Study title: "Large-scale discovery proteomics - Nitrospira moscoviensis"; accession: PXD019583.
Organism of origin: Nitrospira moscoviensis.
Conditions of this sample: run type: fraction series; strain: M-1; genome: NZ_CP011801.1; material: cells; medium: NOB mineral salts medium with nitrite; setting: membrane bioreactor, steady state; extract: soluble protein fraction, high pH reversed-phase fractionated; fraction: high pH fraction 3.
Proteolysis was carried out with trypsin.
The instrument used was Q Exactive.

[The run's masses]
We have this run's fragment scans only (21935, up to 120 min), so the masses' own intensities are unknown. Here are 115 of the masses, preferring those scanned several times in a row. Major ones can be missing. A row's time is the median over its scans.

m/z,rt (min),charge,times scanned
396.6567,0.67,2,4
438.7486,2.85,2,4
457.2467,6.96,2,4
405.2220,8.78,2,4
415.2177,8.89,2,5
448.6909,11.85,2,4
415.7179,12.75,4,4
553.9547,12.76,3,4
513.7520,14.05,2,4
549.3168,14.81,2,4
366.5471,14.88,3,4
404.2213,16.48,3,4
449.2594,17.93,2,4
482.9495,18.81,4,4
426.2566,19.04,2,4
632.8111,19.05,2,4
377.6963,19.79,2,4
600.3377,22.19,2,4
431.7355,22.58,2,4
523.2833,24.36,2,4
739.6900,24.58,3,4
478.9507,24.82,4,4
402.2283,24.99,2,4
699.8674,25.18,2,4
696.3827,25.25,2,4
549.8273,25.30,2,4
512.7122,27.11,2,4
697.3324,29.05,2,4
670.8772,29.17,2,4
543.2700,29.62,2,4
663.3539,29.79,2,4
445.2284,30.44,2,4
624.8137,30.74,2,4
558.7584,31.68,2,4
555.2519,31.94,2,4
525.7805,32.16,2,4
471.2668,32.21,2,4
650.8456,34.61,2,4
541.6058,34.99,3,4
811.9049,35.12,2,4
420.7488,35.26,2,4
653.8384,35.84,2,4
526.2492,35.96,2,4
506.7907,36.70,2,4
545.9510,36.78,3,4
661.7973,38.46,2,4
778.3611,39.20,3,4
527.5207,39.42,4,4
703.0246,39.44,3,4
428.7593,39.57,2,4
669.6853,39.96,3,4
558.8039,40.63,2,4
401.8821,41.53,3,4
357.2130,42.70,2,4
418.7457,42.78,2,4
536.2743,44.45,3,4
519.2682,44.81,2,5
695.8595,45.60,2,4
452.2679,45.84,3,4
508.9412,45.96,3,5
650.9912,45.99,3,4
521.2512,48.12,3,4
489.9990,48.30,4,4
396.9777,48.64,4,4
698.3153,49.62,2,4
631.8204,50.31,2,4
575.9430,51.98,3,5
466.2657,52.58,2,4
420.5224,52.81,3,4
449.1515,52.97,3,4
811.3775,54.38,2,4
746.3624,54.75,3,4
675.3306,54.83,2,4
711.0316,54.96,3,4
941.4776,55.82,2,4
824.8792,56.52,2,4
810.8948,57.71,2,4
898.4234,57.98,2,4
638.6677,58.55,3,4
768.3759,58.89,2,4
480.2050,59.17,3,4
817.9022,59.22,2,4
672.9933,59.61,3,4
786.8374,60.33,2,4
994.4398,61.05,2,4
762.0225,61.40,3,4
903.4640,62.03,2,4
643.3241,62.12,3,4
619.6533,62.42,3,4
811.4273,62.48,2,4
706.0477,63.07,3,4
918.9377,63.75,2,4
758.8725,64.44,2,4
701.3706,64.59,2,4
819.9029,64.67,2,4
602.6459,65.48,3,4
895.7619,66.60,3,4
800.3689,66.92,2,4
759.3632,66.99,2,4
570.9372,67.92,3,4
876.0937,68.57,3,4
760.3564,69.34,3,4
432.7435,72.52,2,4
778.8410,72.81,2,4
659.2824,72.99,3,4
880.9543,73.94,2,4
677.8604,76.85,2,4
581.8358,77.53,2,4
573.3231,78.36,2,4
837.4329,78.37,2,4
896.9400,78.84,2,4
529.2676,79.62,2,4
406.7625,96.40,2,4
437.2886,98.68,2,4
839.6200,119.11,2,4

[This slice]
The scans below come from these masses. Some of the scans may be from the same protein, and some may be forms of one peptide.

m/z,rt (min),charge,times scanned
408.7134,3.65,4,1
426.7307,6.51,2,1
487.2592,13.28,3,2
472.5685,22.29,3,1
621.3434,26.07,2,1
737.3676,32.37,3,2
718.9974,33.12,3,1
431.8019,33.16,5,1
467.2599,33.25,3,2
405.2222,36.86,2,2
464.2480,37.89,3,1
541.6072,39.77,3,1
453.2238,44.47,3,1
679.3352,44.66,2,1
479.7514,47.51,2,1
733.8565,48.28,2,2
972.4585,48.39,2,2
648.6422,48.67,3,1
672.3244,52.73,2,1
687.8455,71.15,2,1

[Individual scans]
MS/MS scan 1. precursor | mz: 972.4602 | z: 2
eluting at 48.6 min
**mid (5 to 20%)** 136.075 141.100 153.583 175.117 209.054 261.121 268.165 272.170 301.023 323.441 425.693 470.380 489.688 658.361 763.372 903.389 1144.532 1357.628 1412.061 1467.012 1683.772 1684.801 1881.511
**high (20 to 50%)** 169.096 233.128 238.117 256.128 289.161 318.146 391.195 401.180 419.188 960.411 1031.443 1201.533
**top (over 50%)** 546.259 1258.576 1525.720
Labelled peaks:
ion	m/z
y1 +R	175.117
y2 +N	289.161
y5 +AGE	546.259
y9	903.389
y10 +G	960.411
y11 +A	1031.443
y12 +L	1144.532
y13 +G	1201.533
y14 +G	1258.576
y15 +V	1357.628
y17 +PA	1525.720
y17 2+	763.372
y19 +GT	1683.772
b2 +YP	261.121
b3 +G	318.146
b4 +T	419.188
b4-H2O	401.180
a2	233.128
a4	391.195
internal PA-CO	141.100
internal PA	169.096
internal PGT-H2O	238.117
internal PGT	256.128
internal PAV	268.165
imm(Y)	136.075
Candidate: YPGTPAVGGLAGGGQDAGENR (near certain)
Source protein: FIST C-domain domain-containing protein (NITMOv2_0239, A0A0K2G6V2)

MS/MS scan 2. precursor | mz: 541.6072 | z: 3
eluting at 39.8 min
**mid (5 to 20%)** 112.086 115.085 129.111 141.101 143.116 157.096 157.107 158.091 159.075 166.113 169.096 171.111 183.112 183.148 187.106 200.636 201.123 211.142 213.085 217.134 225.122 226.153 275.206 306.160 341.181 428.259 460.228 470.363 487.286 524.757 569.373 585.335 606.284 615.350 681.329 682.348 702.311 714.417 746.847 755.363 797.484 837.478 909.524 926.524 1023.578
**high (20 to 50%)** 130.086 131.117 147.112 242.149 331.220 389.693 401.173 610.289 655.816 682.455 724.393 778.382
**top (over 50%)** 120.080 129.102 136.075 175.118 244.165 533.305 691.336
Labelled peaks:
ion	m/z
y1 +R	175.118
y2 +R	331.220
y2 2+	166.113
y8 2+	460.228
y9 2+ +E	524.757
y10 2+ +Y	606.284
y11 2+ +V	655.816
y12 2+ +A	691.336
y13 2+ +Q	755.363
b2 +LQ	242.149
y1-H2O	157.107
y1-NH3	158.091
y6-NH3	702.311
y13-NH3 2+	746.847
b2-NH3	225.122
internal EDR	401.173
imm(R-NH3)	112.086
imm(Y)	136.075
Candidate: LQAVYESLGSEDRR (near certain)
Source protein: FIST C-domain domain-containing protein (NITMOv2_0239, A0A0K2G6V2)

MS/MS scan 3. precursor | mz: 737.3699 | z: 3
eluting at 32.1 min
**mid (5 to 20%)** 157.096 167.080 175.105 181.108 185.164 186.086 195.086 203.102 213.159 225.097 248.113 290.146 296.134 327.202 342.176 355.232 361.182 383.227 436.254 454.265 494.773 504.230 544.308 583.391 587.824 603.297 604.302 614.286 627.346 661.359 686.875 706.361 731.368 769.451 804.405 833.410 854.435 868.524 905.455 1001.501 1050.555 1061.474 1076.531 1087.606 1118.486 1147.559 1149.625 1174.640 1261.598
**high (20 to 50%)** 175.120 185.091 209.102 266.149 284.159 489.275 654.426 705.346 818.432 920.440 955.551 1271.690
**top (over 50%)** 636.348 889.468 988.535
Labelled peaks:
ion	m/z
y1 +R	175.120
y5	583.391
y6 +A	654.426
y7 +D	769.451
y8 +V	868.524
y9 +S	955.551
y11 +GH	1149.625
y17 2+	804.405
y19 2+ +AV	889.468
y21 2+ +SH	1001.501
b2 +HA	209.102
b3 +S	296.134
b5 +HA	504.230
b6 +V	603.297
b8 +GA	731.368
b12	1061.474
b13 +G	1118.486
a2	181.108
internal GAG	186.086
Candidate: HASHAVGAGSADGHSVDAPVLVR (near certain)
Source protein: ABC transporter, ATP-binding protein NrtD (NITMOv2_1273, A0A0K2G9Q5)
Probably mixed in: TTPSVVAITDKGER, charge 2, m/z 737.40; its peaks: b2 203.102, y3 361.182, y4 489.275, y5 604.302, y6 705.346, y7 818.432, y9 988.535, y10 1087.606, y11 1174.640, y12 1271.690

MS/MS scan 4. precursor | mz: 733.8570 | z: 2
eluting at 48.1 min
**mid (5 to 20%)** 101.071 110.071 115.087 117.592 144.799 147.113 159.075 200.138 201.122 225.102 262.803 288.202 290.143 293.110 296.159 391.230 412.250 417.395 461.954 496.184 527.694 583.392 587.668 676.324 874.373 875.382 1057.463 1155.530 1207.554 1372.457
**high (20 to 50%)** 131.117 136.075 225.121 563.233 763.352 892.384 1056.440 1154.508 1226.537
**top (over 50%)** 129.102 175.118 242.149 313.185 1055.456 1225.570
Labelled peaks:
ion	m/z
y1 +R	175.118
y2 +D	290.143
y5 +GSE	563.233
y6 +L	676.324
y7 +S	763.352
y8 +E	892.384
y9 +Y	1055.456
y10 +V	1154.508
y11 +A	1225.570
b2 +LQ	242.149
b3 +A	313.185
b4 +V	412.250
y8-H2O	874.373
y8-NH3	875.382
y11-H2O	1207.554
b2-NH3	225.121
b3-NH3	296.159
internal SL	201.122
internal YE	293.110
imm(Q)	101.071
imm(Y)	136.075
Candidate: LQAVYESLGSEDR (near certain)
Source protein: FIST C-domain domain-containing protein (NITMOv2_0239, A0A0K2G6V2)

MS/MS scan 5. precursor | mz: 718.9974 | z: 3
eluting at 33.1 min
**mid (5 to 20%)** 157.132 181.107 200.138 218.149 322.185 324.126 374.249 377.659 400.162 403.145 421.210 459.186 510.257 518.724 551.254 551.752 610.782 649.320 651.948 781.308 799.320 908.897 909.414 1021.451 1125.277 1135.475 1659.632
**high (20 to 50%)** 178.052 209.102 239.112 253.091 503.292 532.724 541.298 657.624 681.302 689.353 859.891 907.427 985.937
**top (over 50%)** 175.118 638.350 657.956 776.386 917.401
Labelled peaks:
ion	m/z
y1 +R	175.118
y3 +AK	374.249
y4 +E	503.292
y6 +GE	689.353
y7 +S	776.386
y8 +M	907.427
y14 2+	859.891
y15 2+ +D	917.401
y16 2+ +H	985.937
y16 3+	657.624
y17 2+ +A	1021.451
b3 +IAH	322.185
b9 2+	551.254
y15-NH3 2+	908.897
b11-H2O 2+	681.302
a2	157.132
internal AH-CO	181.107
internal AK	200.138
internal AH	209.102
internal HD	253.091
internal SGEE	403.145
y16 3+ 13C	657.956
Candidate: IAHDTERDYFMSGEEAKR (near certain)
Source protein: ATP-dependent Clp protease proteolytic subunit (clpP, A0A0K2G6Z7)

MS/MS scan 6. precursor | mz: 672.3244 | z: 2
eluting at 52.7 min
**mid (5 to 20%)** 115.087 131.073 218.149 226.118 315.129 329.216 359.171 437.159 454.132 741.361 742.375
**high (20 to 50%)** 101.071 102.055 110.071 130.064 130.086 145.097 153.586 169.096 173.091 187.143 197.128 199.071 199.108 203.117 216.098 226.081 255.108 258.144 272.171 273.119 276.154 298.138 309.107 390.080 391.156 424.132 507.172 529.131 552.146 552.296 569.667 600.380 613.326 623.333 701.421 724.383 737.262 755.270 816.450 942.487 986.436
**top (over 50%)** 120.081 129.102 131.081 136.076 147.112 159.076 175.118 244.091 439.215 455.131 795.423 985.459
Labelled peaks:
ion	m/z
y1 +K	147.112
y2 +E	276.154
y3 +Y	439.215
y4 +L	552.296
y5 +A	623.333
y6 +T	724.383
y7 +A	795.423
y8 +F	942.487
b2 +SA	159.076
b3 +N	273.119
y1-H2O	129.102
y1-NH3	130.086
y2-H2O	258.144
b3-H2O	255.108
a2	131.081
internal ANE	315.129
internal NEF	391.156
imm(E)	102.055
imm(F)	120.081
imm(Y)	136.076
Candidate: SANEFATALYEK (near certain)
Source protein: TPM domain-containing protein (NITMOv2_2391, A0A0K2GCW7)

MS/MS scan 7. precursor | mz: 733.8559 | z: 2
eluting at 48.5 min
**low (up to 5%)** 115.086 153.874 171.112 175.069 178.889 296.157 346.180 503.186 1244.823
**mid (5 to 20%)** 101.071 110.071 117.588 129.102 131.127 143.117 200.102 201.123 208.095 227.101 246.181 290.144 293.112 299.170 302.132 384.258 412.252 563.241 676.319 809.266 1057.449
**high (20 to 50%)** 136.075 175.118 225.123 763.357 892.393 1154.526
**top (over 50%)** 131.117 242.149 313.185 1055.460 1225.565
Same precursor as scan 4 and at about the same time. Recurring here: scan 4's y2, y5, y6, y7, y8, y9, y10 and y11.
Labelled peaks:
ion	m/z
y1 +R	175.118
y2 +D	290.144
y5 +GSE	563.241
y6 +L	676.319
y7 +S	763.357
y8 +E	892.393
y9 +Y	1055.460
y10 +V	1154.526
y11 +A	1225.565
b2 +LQ	242.149
b3 +A	313.185
b4 +V	412.252
b2-NH3	225.123
b3-NH3	296.157
a4	384.258
internal AV-CO	143.117
internal AV	171.112
internal QA	200.102
internal SL	201.123
internal YE	293.112
internal QAV	299.170
imm(Q)	101.071
imm(Y)	136.075
Candidate: LQAVYESLGSEDR (near certain)
Source protein: FIST C-domain domain-containing protein (NITMOv2_0239, A0A0K2G6V2)

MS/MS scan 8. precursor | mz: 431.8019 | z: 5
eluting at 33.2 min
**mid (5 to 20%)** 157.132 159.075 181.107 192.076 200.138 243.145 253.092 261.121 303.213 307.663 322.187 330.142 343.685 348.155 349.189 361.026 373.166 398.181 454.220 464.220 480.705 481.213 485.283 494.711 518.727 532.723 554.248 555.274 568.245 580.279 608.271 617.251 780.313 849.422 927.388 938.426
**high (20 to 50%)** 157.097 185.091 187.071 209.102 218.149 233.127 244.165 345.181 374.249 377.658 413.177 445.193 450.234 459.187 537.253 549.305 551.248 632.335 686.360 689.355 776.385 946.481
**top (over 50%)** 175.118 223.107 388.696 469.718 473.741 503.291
Same neutral mass as scan 5, in a different charge state and at about the same time. The peaks in common include that scan's b3, b9 2+, y1, y3, y4, y6 and y7.
Labelled peaks:
ion	m/z
y1 +R	175.118
y2 +K	303.213
y3 +A	374.249
y4 +E	503.291
y5 +E	632.335
y6 +G	689.355
y6 2+	345.181
y7 +S	776.385
y7 2+	388.696
y8 2+ +M	454.220
b3 +IAH	322.187
b8	938.426
b8 2+	469.718
b9 2+ +Y	551.248
y4-H2O	485.283
y4-H2O 2+	243.145
y5-H2O 2+	307.663
a2	157.132
Candidate: IAHDTERDYFMSGEEAKR (near certain)
Source protein: ATP-dependent Clp protease proteolytic subunit (clpP, A0A0K2G6Z7)

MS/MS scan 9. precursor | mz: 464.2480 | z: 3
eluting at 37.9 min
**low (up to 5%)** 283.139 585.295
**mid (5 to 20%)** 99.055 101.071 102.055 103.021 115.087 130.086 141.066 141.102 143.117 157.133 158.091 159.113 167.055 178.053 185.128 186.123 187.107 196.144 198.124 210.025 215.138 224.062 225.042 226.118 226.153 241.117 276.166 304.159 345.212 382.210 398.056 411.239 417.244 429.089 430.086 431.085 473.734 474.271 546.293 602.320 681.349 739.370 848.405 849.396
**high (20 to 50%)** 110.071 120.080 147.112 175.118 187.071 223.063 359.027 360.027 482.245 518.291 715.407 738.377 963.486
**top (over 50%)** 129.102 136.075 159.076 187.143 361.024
Labelled peaks:
ion	m/z
y1 +R	175.118
y2 +E	304.159
y3 +L	417.244
y4 +T	518.291
y5 +Y	681.349
y6 +G	738.377
y8 +PQ	963.486
y8 2+	482.245
y9 2+ +K	546.293
b2 +DA	187.071
y1-NH3	158.091
y8-NH3 2+	473.734
a2	159.076
internal PQG	283.139
imm(Q)	101.071
imm(E)	102.055
imm(Y)	136.075
Candidate: DALKPQGYTLER (near certain)
Source protein: Response regulatory domain-containing protein (NITMOv2_0945, A0A0K2G929)

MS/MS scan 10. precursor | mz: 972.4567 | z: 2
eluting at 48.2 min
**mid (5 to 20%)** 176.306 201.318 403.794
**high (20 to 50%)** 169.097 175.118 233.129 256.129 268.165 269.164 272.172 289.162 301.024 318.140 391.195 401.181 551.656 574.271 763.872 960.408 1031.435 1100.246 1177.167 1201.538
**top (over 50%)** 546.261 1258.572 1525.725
The same precursor as scan 1 and at about the same time. Recurring here: scan 1's y1, y2, y5, y10, y11, y13, y14 and y17.
Labelled peaks:
ion	m/z
y1 +R	175.118
y2 +N	289.162
y5 +AGE	546.261
y10	960.408
y11 +A	1031.435
y13 +GL	1201.538
y14 +G	1258.572
y17 +PAV	1525.725
b3 +YPG	318.140
b4-H2O	401.181
a2	233.129
internal PA	169.097
internal PGT	256.129
internal PAV	268.165
Candidate: YPGTPAVGGLAGGGQDAGENR (very likely)
Source protein: FIST C-domain domain-containing protein (NITMOv2_0239, A0A0K2G6V2)

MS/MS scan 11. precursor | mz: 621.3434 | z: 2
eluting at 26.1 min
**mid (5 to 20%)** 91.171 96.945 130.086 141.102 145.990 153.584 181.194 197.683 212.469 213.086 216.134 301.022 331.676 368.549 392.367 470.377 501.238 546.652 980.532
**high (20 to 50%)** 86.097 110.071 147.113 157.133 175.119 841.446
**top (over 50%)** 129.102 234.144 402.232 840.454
Labelled peaks:
ion	m/z
y1 +K	147.113
y2 +S	234.144
y4 +PA	402.232
b8	840.454
y1-H2O	129.102
y1-NH3	130.086
y2-H2O	216.134
a2	157.133
internal DP	213.086
imm(L/I)	86.097
Candidate: ALEALRADPASK (likely)
Source protein: Response regulatory domain-containing protein (NITMOv2_0945, A0A0K2G929), if the peptide is right

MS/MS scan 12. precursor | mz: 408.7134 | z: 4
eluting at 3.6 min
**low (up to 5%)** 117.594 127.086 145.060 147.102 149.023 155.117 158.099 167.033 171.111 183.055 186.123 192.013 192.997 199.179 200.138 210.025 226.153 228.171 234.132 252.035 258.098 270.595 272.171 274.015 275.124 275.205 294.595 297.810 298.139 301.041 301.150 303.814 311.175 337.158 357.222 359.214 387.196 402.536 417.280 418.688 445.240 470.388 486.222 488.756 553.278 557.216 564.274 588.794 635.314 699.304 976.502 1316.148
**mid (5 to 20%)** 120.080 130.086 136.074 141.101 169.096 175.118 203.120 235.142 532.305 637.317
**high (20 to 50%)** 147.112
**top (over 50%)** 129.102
Labelled peaks:
ion	m/z
y1 +K	147.112
y2 +K	275.205
y4 +AA	417.280
y5 +D	532.305
y9 2+	445.240
y10 +S	976.502
y10 2+	488.756
y11 2+ +E	553.278
y12 2+ +A	588.794
y13 2+ +P	637.317
b3 +MVK	359.214
y1-H2O	129.102
y1-NH3	130.086
a2	203.120
internal PAE	298.139
internal DGK	301.150
internal PAESGD	557.216
Candidate: MVKPAESGDGKDAAKK (near certain)
Source protein: ATP-dependent Clp protease proteolytic subunit (clpP, A0A0K2G6Z7)

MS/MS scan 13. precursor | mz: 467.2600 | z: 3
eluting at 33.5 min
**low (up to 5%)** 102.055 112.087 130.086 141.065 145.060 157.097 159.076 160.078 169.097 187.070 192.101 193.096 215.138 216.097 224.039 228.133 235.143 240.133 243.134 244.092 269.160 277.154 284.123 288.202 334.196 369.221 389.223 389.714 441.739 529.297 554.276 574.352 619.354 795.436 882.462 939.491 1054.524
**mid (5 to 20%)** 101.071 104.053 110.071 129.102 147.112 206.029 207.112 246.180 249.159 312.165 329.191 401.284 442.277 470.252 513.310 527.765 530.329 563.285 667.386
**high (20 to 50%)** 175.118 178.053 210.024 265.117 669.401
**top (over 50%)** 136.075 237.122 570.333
Labelled peaks:
ion	m/z
y1 +K	147.112
y5	574.352
b2 +NE	244.092
y1-H2O	129.102
y1-NH3	130.086
y11-NH3 2+	570.333
a2	216.097
imm(E)	102.055
Candidate: NETSPALIAEVKK (toss-up)
Source protein: Indole-3-glycerol phosphate synthase (trpC, A0A0K2GCM6), if the peptide is right
Probably mixed in: LYADGSQHELIR, charge 3, m/z 467.91; its peaks: y1 175.118, b2 277.154, y2 288.202, y3 401.284, y4 530.329, y5 667.386, y9 1054.524

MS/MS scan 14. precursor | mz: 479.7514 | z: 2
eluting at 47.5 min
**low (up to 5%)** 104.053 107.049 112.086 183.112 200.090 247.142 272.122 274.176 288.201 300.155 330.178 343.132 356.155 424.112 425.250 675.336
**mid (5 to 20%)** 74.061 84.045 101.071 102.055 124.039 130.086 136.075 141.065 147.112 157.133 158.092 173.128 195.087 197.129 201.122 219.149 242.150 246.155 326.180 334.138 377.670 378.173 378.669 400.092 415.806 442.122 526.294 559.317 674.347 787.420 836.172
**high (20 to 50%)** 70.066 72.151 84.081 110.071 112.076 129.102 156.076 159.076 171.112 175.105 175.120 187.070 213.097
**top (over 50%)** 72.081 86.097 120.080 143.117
Labelled peaks:
ion	m/z
y1 +H	156.076
y2 +G	213.097
y3 +I	326.180
y4 +V	425.250
y5 +T	526.294
b2 +GE	187.070
b3 +F	334.138
y2-H2O	195.087
a2	159.076
internal IG-CO	143.117
internal IG	171.112
internal VT-CO	173.128
internal VT-H2O	183.112
internal VT	201.122
internal FV-CO	219.149
internal FV	247.142
imm(V)	72.081
imm(T)	74.061
imm(E-H2O)	84.045
imm(L/I)	86.097
imm(E)	102.055
imm(H)	110.071
imm(F)	120.080
Candidate: GEFVTVIGH (near certain)
Source protein: ABC transporter, ATP-binding protein NrtD (NITMOv2_1273, A0A0K2G9Q5)

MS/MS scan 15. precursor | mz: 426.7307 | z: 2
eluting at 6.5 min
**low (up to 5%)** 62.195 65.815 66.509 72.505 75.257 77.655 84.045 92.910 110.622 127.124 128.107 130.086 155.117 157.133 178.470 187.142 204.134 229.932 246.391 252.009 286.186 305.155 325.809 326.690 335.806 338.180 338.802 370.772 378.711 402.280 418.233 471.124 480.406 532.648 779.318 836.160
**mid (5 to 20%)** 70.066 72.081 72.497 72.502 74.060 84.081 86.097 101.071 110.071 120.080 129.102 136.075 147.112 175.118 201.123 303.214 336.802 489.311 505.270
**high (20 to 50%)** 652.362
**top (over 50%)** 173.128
Labelled peaks:
ion	m/z
y1 +R	175.118
y2 +K	303.214
y3 +D	418.233
y4 +S	505.270
b2 +TV	201.123
y2-NH3	286.186
a1	74.060
a2	173.128
imm(V)	72.081
imm(K-NH3)	84.081
imm(F)	120.080
Candidate: TVFSDKR (very likely)
Source protein: Cytochrome c-552/4 domain-containing protein (NITMOv2_3614, A0A0K2GGD7)

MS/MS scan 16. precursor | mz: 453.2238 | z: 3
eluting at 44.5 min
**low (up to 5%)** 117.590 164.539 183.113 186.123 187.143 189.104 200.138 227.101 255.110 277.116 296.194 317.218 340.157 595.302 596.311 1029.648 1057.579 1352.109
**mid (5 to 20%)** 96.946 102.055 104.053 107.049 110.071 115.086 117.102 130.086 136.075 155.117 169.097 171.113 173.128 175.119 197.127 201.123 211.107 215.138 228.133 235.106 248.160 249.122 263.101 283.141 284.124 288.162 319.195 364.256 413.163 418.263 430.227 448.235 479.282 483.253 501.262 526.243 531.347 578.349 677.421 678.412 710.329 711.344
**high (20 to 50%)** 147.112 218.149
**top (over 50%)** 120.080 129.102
Labelled peaks:
ion	m/z
y1 +K	147.112
y2 +T	248.160
y3 +A	319.195
y4 +E	448.235
y5 +F	595.302
y6 +D	710.329
b5	501.262
y1-H2O	129.102
y1-NH3	130.086
y4-H2O	430.227
b3-H2O	283.141
b3-NH3	284.124
b5-H2O	483.253
imm(E)	102.055
imm(F)	120.080
Candidate: GDKTVFDFEATK (near certain)
Source protein: Cytochrome c-552/4 domain-containing protein (NITMOv2_3614, A0A0K2GGD7)

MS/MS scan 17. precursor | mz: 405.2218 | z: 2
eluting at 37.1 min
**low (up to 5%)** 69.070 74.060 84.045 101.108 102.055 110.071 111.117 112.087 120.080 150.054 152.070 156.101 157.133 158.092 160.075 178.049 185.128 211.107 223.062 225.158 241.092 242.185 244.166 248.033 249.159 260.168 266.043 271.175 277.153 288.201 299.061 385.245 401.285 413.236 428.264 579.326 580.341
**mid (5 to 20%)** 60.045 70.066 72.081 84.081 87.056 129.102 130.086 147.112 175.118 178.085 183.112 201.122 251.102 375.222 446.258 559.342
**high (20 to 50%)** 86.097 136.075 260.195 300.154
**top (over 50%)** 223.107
Labelled peaks:
ion	m/z
y1 +K	147.112
y2 +L	260.195
y3 +D	375.222
y4 +A	446.258
y5 +L	559.342
b2 +SY	251.102
y1-H2O	129.102
y1-NH3	130.086
y2-H2O	242.185
a1	60.045
a2	223.107
internal LA-CO	157.133
internal LA	185.128
internal YL-CO	249.159
internal YL	277.153
internal LAD	300.154
internal LADL	413.236
imm(K-NH3)	84.081
imm(L/I)	86.097
imm(K)	101.108
imm(Y)	136.075
Candidate: SYLADLK (near certain)
Source protein: Indole-3-glycerol phosphate synthase (trpC, A0A0K2GCM6)

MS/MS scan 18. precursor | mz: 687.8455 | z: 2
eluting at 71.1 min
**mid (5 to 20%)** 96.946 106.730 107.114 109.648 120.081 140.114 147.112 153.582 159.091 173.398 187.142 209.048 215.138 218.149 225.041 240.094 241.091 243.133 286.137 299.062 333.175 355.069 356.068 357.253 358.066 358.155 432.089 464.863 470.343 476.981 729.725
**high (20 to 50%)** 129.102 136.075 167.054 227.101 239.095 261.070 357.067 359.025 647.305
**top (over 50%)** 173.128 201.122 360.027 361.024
Labelled peaks:
ion	m/z
y1 +K	147.112
y2 +A	218.149
y3 +D	333.175
y5 +WQ	647.305
b2 +SL	201.122
y1-H2O	129.102
a2	173.128
internal DAV	286.137
imm(W)	159.091
Candidate: SLLEDAVWQDAK (very likely)
Source protein: Uncharacterized protein (NITMOv2_1728, A0A0K2GB23)

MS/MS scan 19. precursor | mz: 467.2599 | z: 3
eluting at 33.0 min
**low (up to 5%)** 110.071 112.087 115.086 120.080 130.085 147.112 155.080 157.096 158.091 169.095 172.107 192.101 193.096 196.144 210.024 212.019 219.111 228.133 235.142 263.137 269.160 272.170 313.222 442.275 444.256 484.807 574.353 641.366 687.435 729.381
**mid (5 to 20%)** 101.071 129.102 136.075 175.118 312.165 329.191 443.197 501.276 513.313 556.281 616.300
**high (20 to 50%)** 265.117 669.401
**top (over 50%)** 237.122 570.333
Labelled peaks:
ion	m/z
y1 +K	147.112
y5	574.353
y6 +I	687.435
y9 2+ +PAL	484.807
y1-H2O	129.102
y1-NH3	130.085
y11-NH3 2+	570.333
Candidate: NETSPALIAEVKK (very likely)
Source protein: Indole-3-glycerol phosphate synthase (trpC, A0A0K2GCM6)

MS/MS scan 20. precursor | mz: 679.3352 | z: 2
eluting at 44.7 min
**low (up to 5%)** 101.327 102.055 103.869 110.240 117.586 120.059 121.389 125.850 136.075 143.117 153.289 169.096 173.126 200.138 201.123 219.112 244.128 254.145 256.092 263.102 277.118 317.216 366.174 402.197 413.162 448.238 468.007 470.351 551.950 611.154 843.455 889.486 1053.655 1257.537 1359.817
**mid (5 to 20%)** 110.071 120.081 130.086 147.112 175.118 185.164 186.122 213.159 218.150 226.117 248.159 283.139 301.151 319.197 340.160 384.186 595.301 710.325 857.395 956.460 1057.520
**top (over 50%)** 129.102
The same neutral mass as scan 16, at another charge and at about the same time. Shared peaks include that scan's y1, y2, y3, y4, y5 and y6.
Labelled peaks:
ion	m/z
y1 +K	147.112
y2 +T	248.159
y3 +A	319.197
y4 +E	448.238
y5 +F	595.301
y6 +D	710.325
y7 +F	857.395
y8 +V	956.460
y9 +T	1057.520
b3 +GDK	301.151
b4 +T	402.197
y1-H2O	129.102
y1-NH3	130.086
b3-H2O	283.139
b4-H2O	384.186
imm(E)	102.055
imm(F)	120.081
Candidate: GDKTVFDFEATK (very likely)
Source protein: Cytochrome c-552/4 domain-containing protein (NITMOv2_3614, A0A0K2GGD7)

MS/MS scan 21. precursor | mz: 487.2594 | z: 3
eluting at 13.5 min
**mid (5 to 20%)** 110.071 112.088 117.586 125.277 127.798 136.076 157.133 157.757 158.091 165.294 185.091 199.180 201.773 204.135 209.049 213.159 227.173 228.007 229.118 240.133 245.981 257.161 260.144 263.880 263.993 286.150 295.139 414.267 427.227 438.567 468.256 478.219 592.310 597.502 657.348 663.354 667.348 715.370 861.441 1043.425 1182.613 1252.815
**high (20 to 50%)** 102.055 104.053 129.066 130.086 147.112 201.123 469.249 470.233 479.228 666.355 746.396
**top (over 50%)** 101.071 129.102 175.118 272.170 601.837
Labelled peaks:
ion	m/z
y1 +K	147.112
y5	479.228
y6 +L	592.310
y7 +A	663.354
y9 +PT	861.441
y12 2+ +GKR	601.837
y13 2+ +E	666.355
b2 +GA	129.066
b13	1182.613
y1-H2O	129.102
y1-NH3	130.086
y2-H2O	260.144
y8-H2O	746.396
a2	101.071
imm(E)	102.055
imm(M)	104.053
imm(R-NH3)	112.088
Candidate: GAEGKRPTALSGGMK (near certain)
Source protein: ABC transporter, ATP-binding protein NrtD (NITMOv2_1273, A0A0K2G9Q5)

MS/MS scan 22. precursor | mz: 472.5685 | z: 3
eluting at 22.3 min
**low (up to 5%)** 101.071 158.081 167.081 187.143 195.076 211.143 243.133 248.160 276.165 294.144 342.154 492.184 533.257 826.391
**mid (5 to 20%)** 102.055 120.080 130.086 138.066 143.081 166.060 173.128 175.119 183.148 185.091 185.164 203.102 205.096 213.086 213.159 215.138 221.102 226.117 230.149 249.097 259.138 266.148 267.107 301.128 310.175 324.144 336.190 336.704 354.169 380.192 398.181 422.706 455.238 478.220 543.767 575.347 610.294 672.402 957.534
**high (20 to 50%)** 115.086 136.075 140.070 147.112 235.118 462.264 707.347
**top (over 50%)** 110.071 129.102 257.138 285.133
Labelled peaks:
ion	m/z
y1 +K	147.112
y2 +Y	310.175
y4 +HY	610.294
y5 +P	707.347
y6 2+ +H	422.706
y8 2+ +IE	543.767
y1-H2O	129.102
y1-NH3	130.086
y7-H2O 2+	478.220
b2-H2O	213.086
a1	102.055
a2	203.102
internal IEH	380.192
internal PHY	398.181
imm(H)	110.071
imm(Y)	136.075
Candidate: ETVIEHPHYYK (near certain)
Source protein: ABC transporter, ATP-binding protein NrtD (NITMOv2_1273, A0A0K2G9Q5)
Probably mixed in: AASTKPSTPLSVTR, charge 3, m/z 472.60; its peaks: b2 143.081, y1 175.119, y2 276.165, y4 462.264, y5 575.347, y6 672.402, y9 957.534

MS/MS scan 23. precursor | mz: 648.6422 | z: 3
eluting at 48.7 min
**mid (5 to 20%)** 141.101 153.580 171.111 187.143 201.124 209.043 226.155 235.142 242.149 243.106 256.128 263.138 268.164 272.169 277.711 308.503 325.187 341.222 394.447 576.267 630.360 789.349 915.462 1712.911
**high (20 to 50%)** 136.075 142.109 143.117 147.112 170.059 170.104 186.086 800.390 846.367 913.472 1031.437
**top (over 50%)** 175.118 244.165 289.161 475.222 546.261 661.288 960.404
Same neutral mass as scan 1, at another charge and at about the same time. Recurring here: scan 1's y1, y2, y5, y10 and y11.
Labelled peaks:
ion	m/z
y1 +R	175.118
y2 +N	289.161
y4 +GE	475.222
y5 +A	546.261
y6 +D	661.288
y7 +Q	789.349
y8 +G	846.367
y10 +GG	960.404
y11 +A	1031.437
b9	800.390
b10 +L	913.472
internal AV-CO	143.117
internal AV	171.111
internal GQ	186.086
internal GLA	242.149
internal GGQ	243.106
internal PGT	256.128
internal PAV	268.164
internal PAVG	325.187
imm(Y)	136.075
Candidate: YPGTPAVGGLAGGGQDAGENR (near certain)
Source protein: FIST C-domain domain-containing protein (NITMOv2_0239, A0A0K2G6V2)

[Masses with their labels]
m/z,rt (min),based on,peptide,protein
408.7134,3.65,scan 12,MVKPAESGDGKDAAKK,clpP
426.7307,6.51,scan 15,TVFSDKR,Cytochrome c-552/4 domain-containing protein (A0A0K2GGD7)
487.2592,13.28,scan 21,GAEGKRPTALSGGMK,"ABC transporter, ATP-binding protein NrtD (A0A0K2G9Q5)"
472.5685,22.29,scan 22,ETVIEHPHYYK,"ABC transporter, ATP-binding protein NrtD (A0A0K2G9Q5)"
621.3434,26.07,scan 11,ALEALRADPASK (uncertain),"Response regulatory domain-containing protein (A0A0K2G929), if the peptide is right"
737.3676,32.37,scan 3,HASHAVGAGSADGHSVDAPVLVR,"ABC transporter, ATP-binding protein NrtD (A0A0K2G9Q5)"
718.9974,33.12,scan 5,IAHDTERDYFMSGEEAKR,clpP
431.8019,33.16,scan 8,IAHDTERDYFMSGEEAKR,clpP
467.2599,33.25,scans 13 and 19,NETSPALIAEVKK,trpC
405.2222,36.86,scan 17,SYLADLK,trpC
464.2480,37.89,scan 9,DALKPQGYTLER,Response regulatory domain-containing protein (A0A0K2G929)
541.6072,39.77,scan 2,LQAVYESLGSEDRR,FIST C-domain domain-containing protein (A0A0K2G6V2)
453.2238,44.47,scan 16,GDKTVFDFEATK,Cytochrome c-552/4 domain-containing protein (A0A0K2GGD7)
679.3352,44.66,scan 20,GDKTVFDFEATK,Cytochrome c-552/4 domain-containing protein (A0A0K2GGD7)
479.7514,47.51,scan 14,GEFVTVIGH,"ABC transporter, ATP-binding protein NrtD (A0A0K2G9Q5)"
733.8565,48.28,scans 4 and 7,LQAVYESLGSEDR,FIST C-domain domain-containing protein (A0A0K2G6V2)
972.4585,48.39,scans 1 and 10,YPGTPAVGGLAGGGQDAGENR,FIST C-domain domain-containing protein (A0A0K2G6V2)
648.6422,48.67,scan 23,YPGTPAVGGLAGGGQDAGENR,FIST C-domain domain-containing protein (A0A0K2G6V2)
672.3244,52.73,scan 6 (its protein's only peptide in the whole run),SANEFATALYEK,TPM domain-containing protein (A0A0K2GCW7) (rests on one peptide)
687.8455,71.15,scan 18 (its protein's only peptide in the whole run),SLLEDAVWQDAK,Uncharacterized protein (A0A0K2GB23) (rests on one peptide)

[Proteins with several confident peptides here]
- Scans 1, 2, 4, 7, 10 and 23: 3 peptides of FIST C-domain domain-containing protein (NITMOv2_0239, A0A0K2G6V2). These scans cover residues 162-182 and 242-255 of its 408 residues.
- Scans 3, 14, 21 and 22: 4 peptides of ABC transporter, ATP-binding protein NrtD (NITMOv2_1273, A0A0K2G9Q5). These scans cover residues 35-43, 130-144, 235-245 and 257-279 of its 280 residues.
- Scans 5, 8 and 12: 2 peptides of ATP-dependent Clp protease proteolytic subunit (clpP, A0A0K2G6Z7). These scans cover residues 164-181 and 195-210 of its 210 residues.
- Scans 15, 16 and 20: 2 peptides of Cytochrome c-552/4 domain-containing protein (NITMOv2_3614, A0A0K2GGD7). These scans cover residues 327-333 and 344-355 of its 432 residues.
- Scans 17 and 19: 2 peptides of Indole-3-glycerol phosphate synthase (trpC, A0A0K2GCM6). These scans cover residues 21-27 and 48-60 of its 277 residues. Scan 13 may belong here too.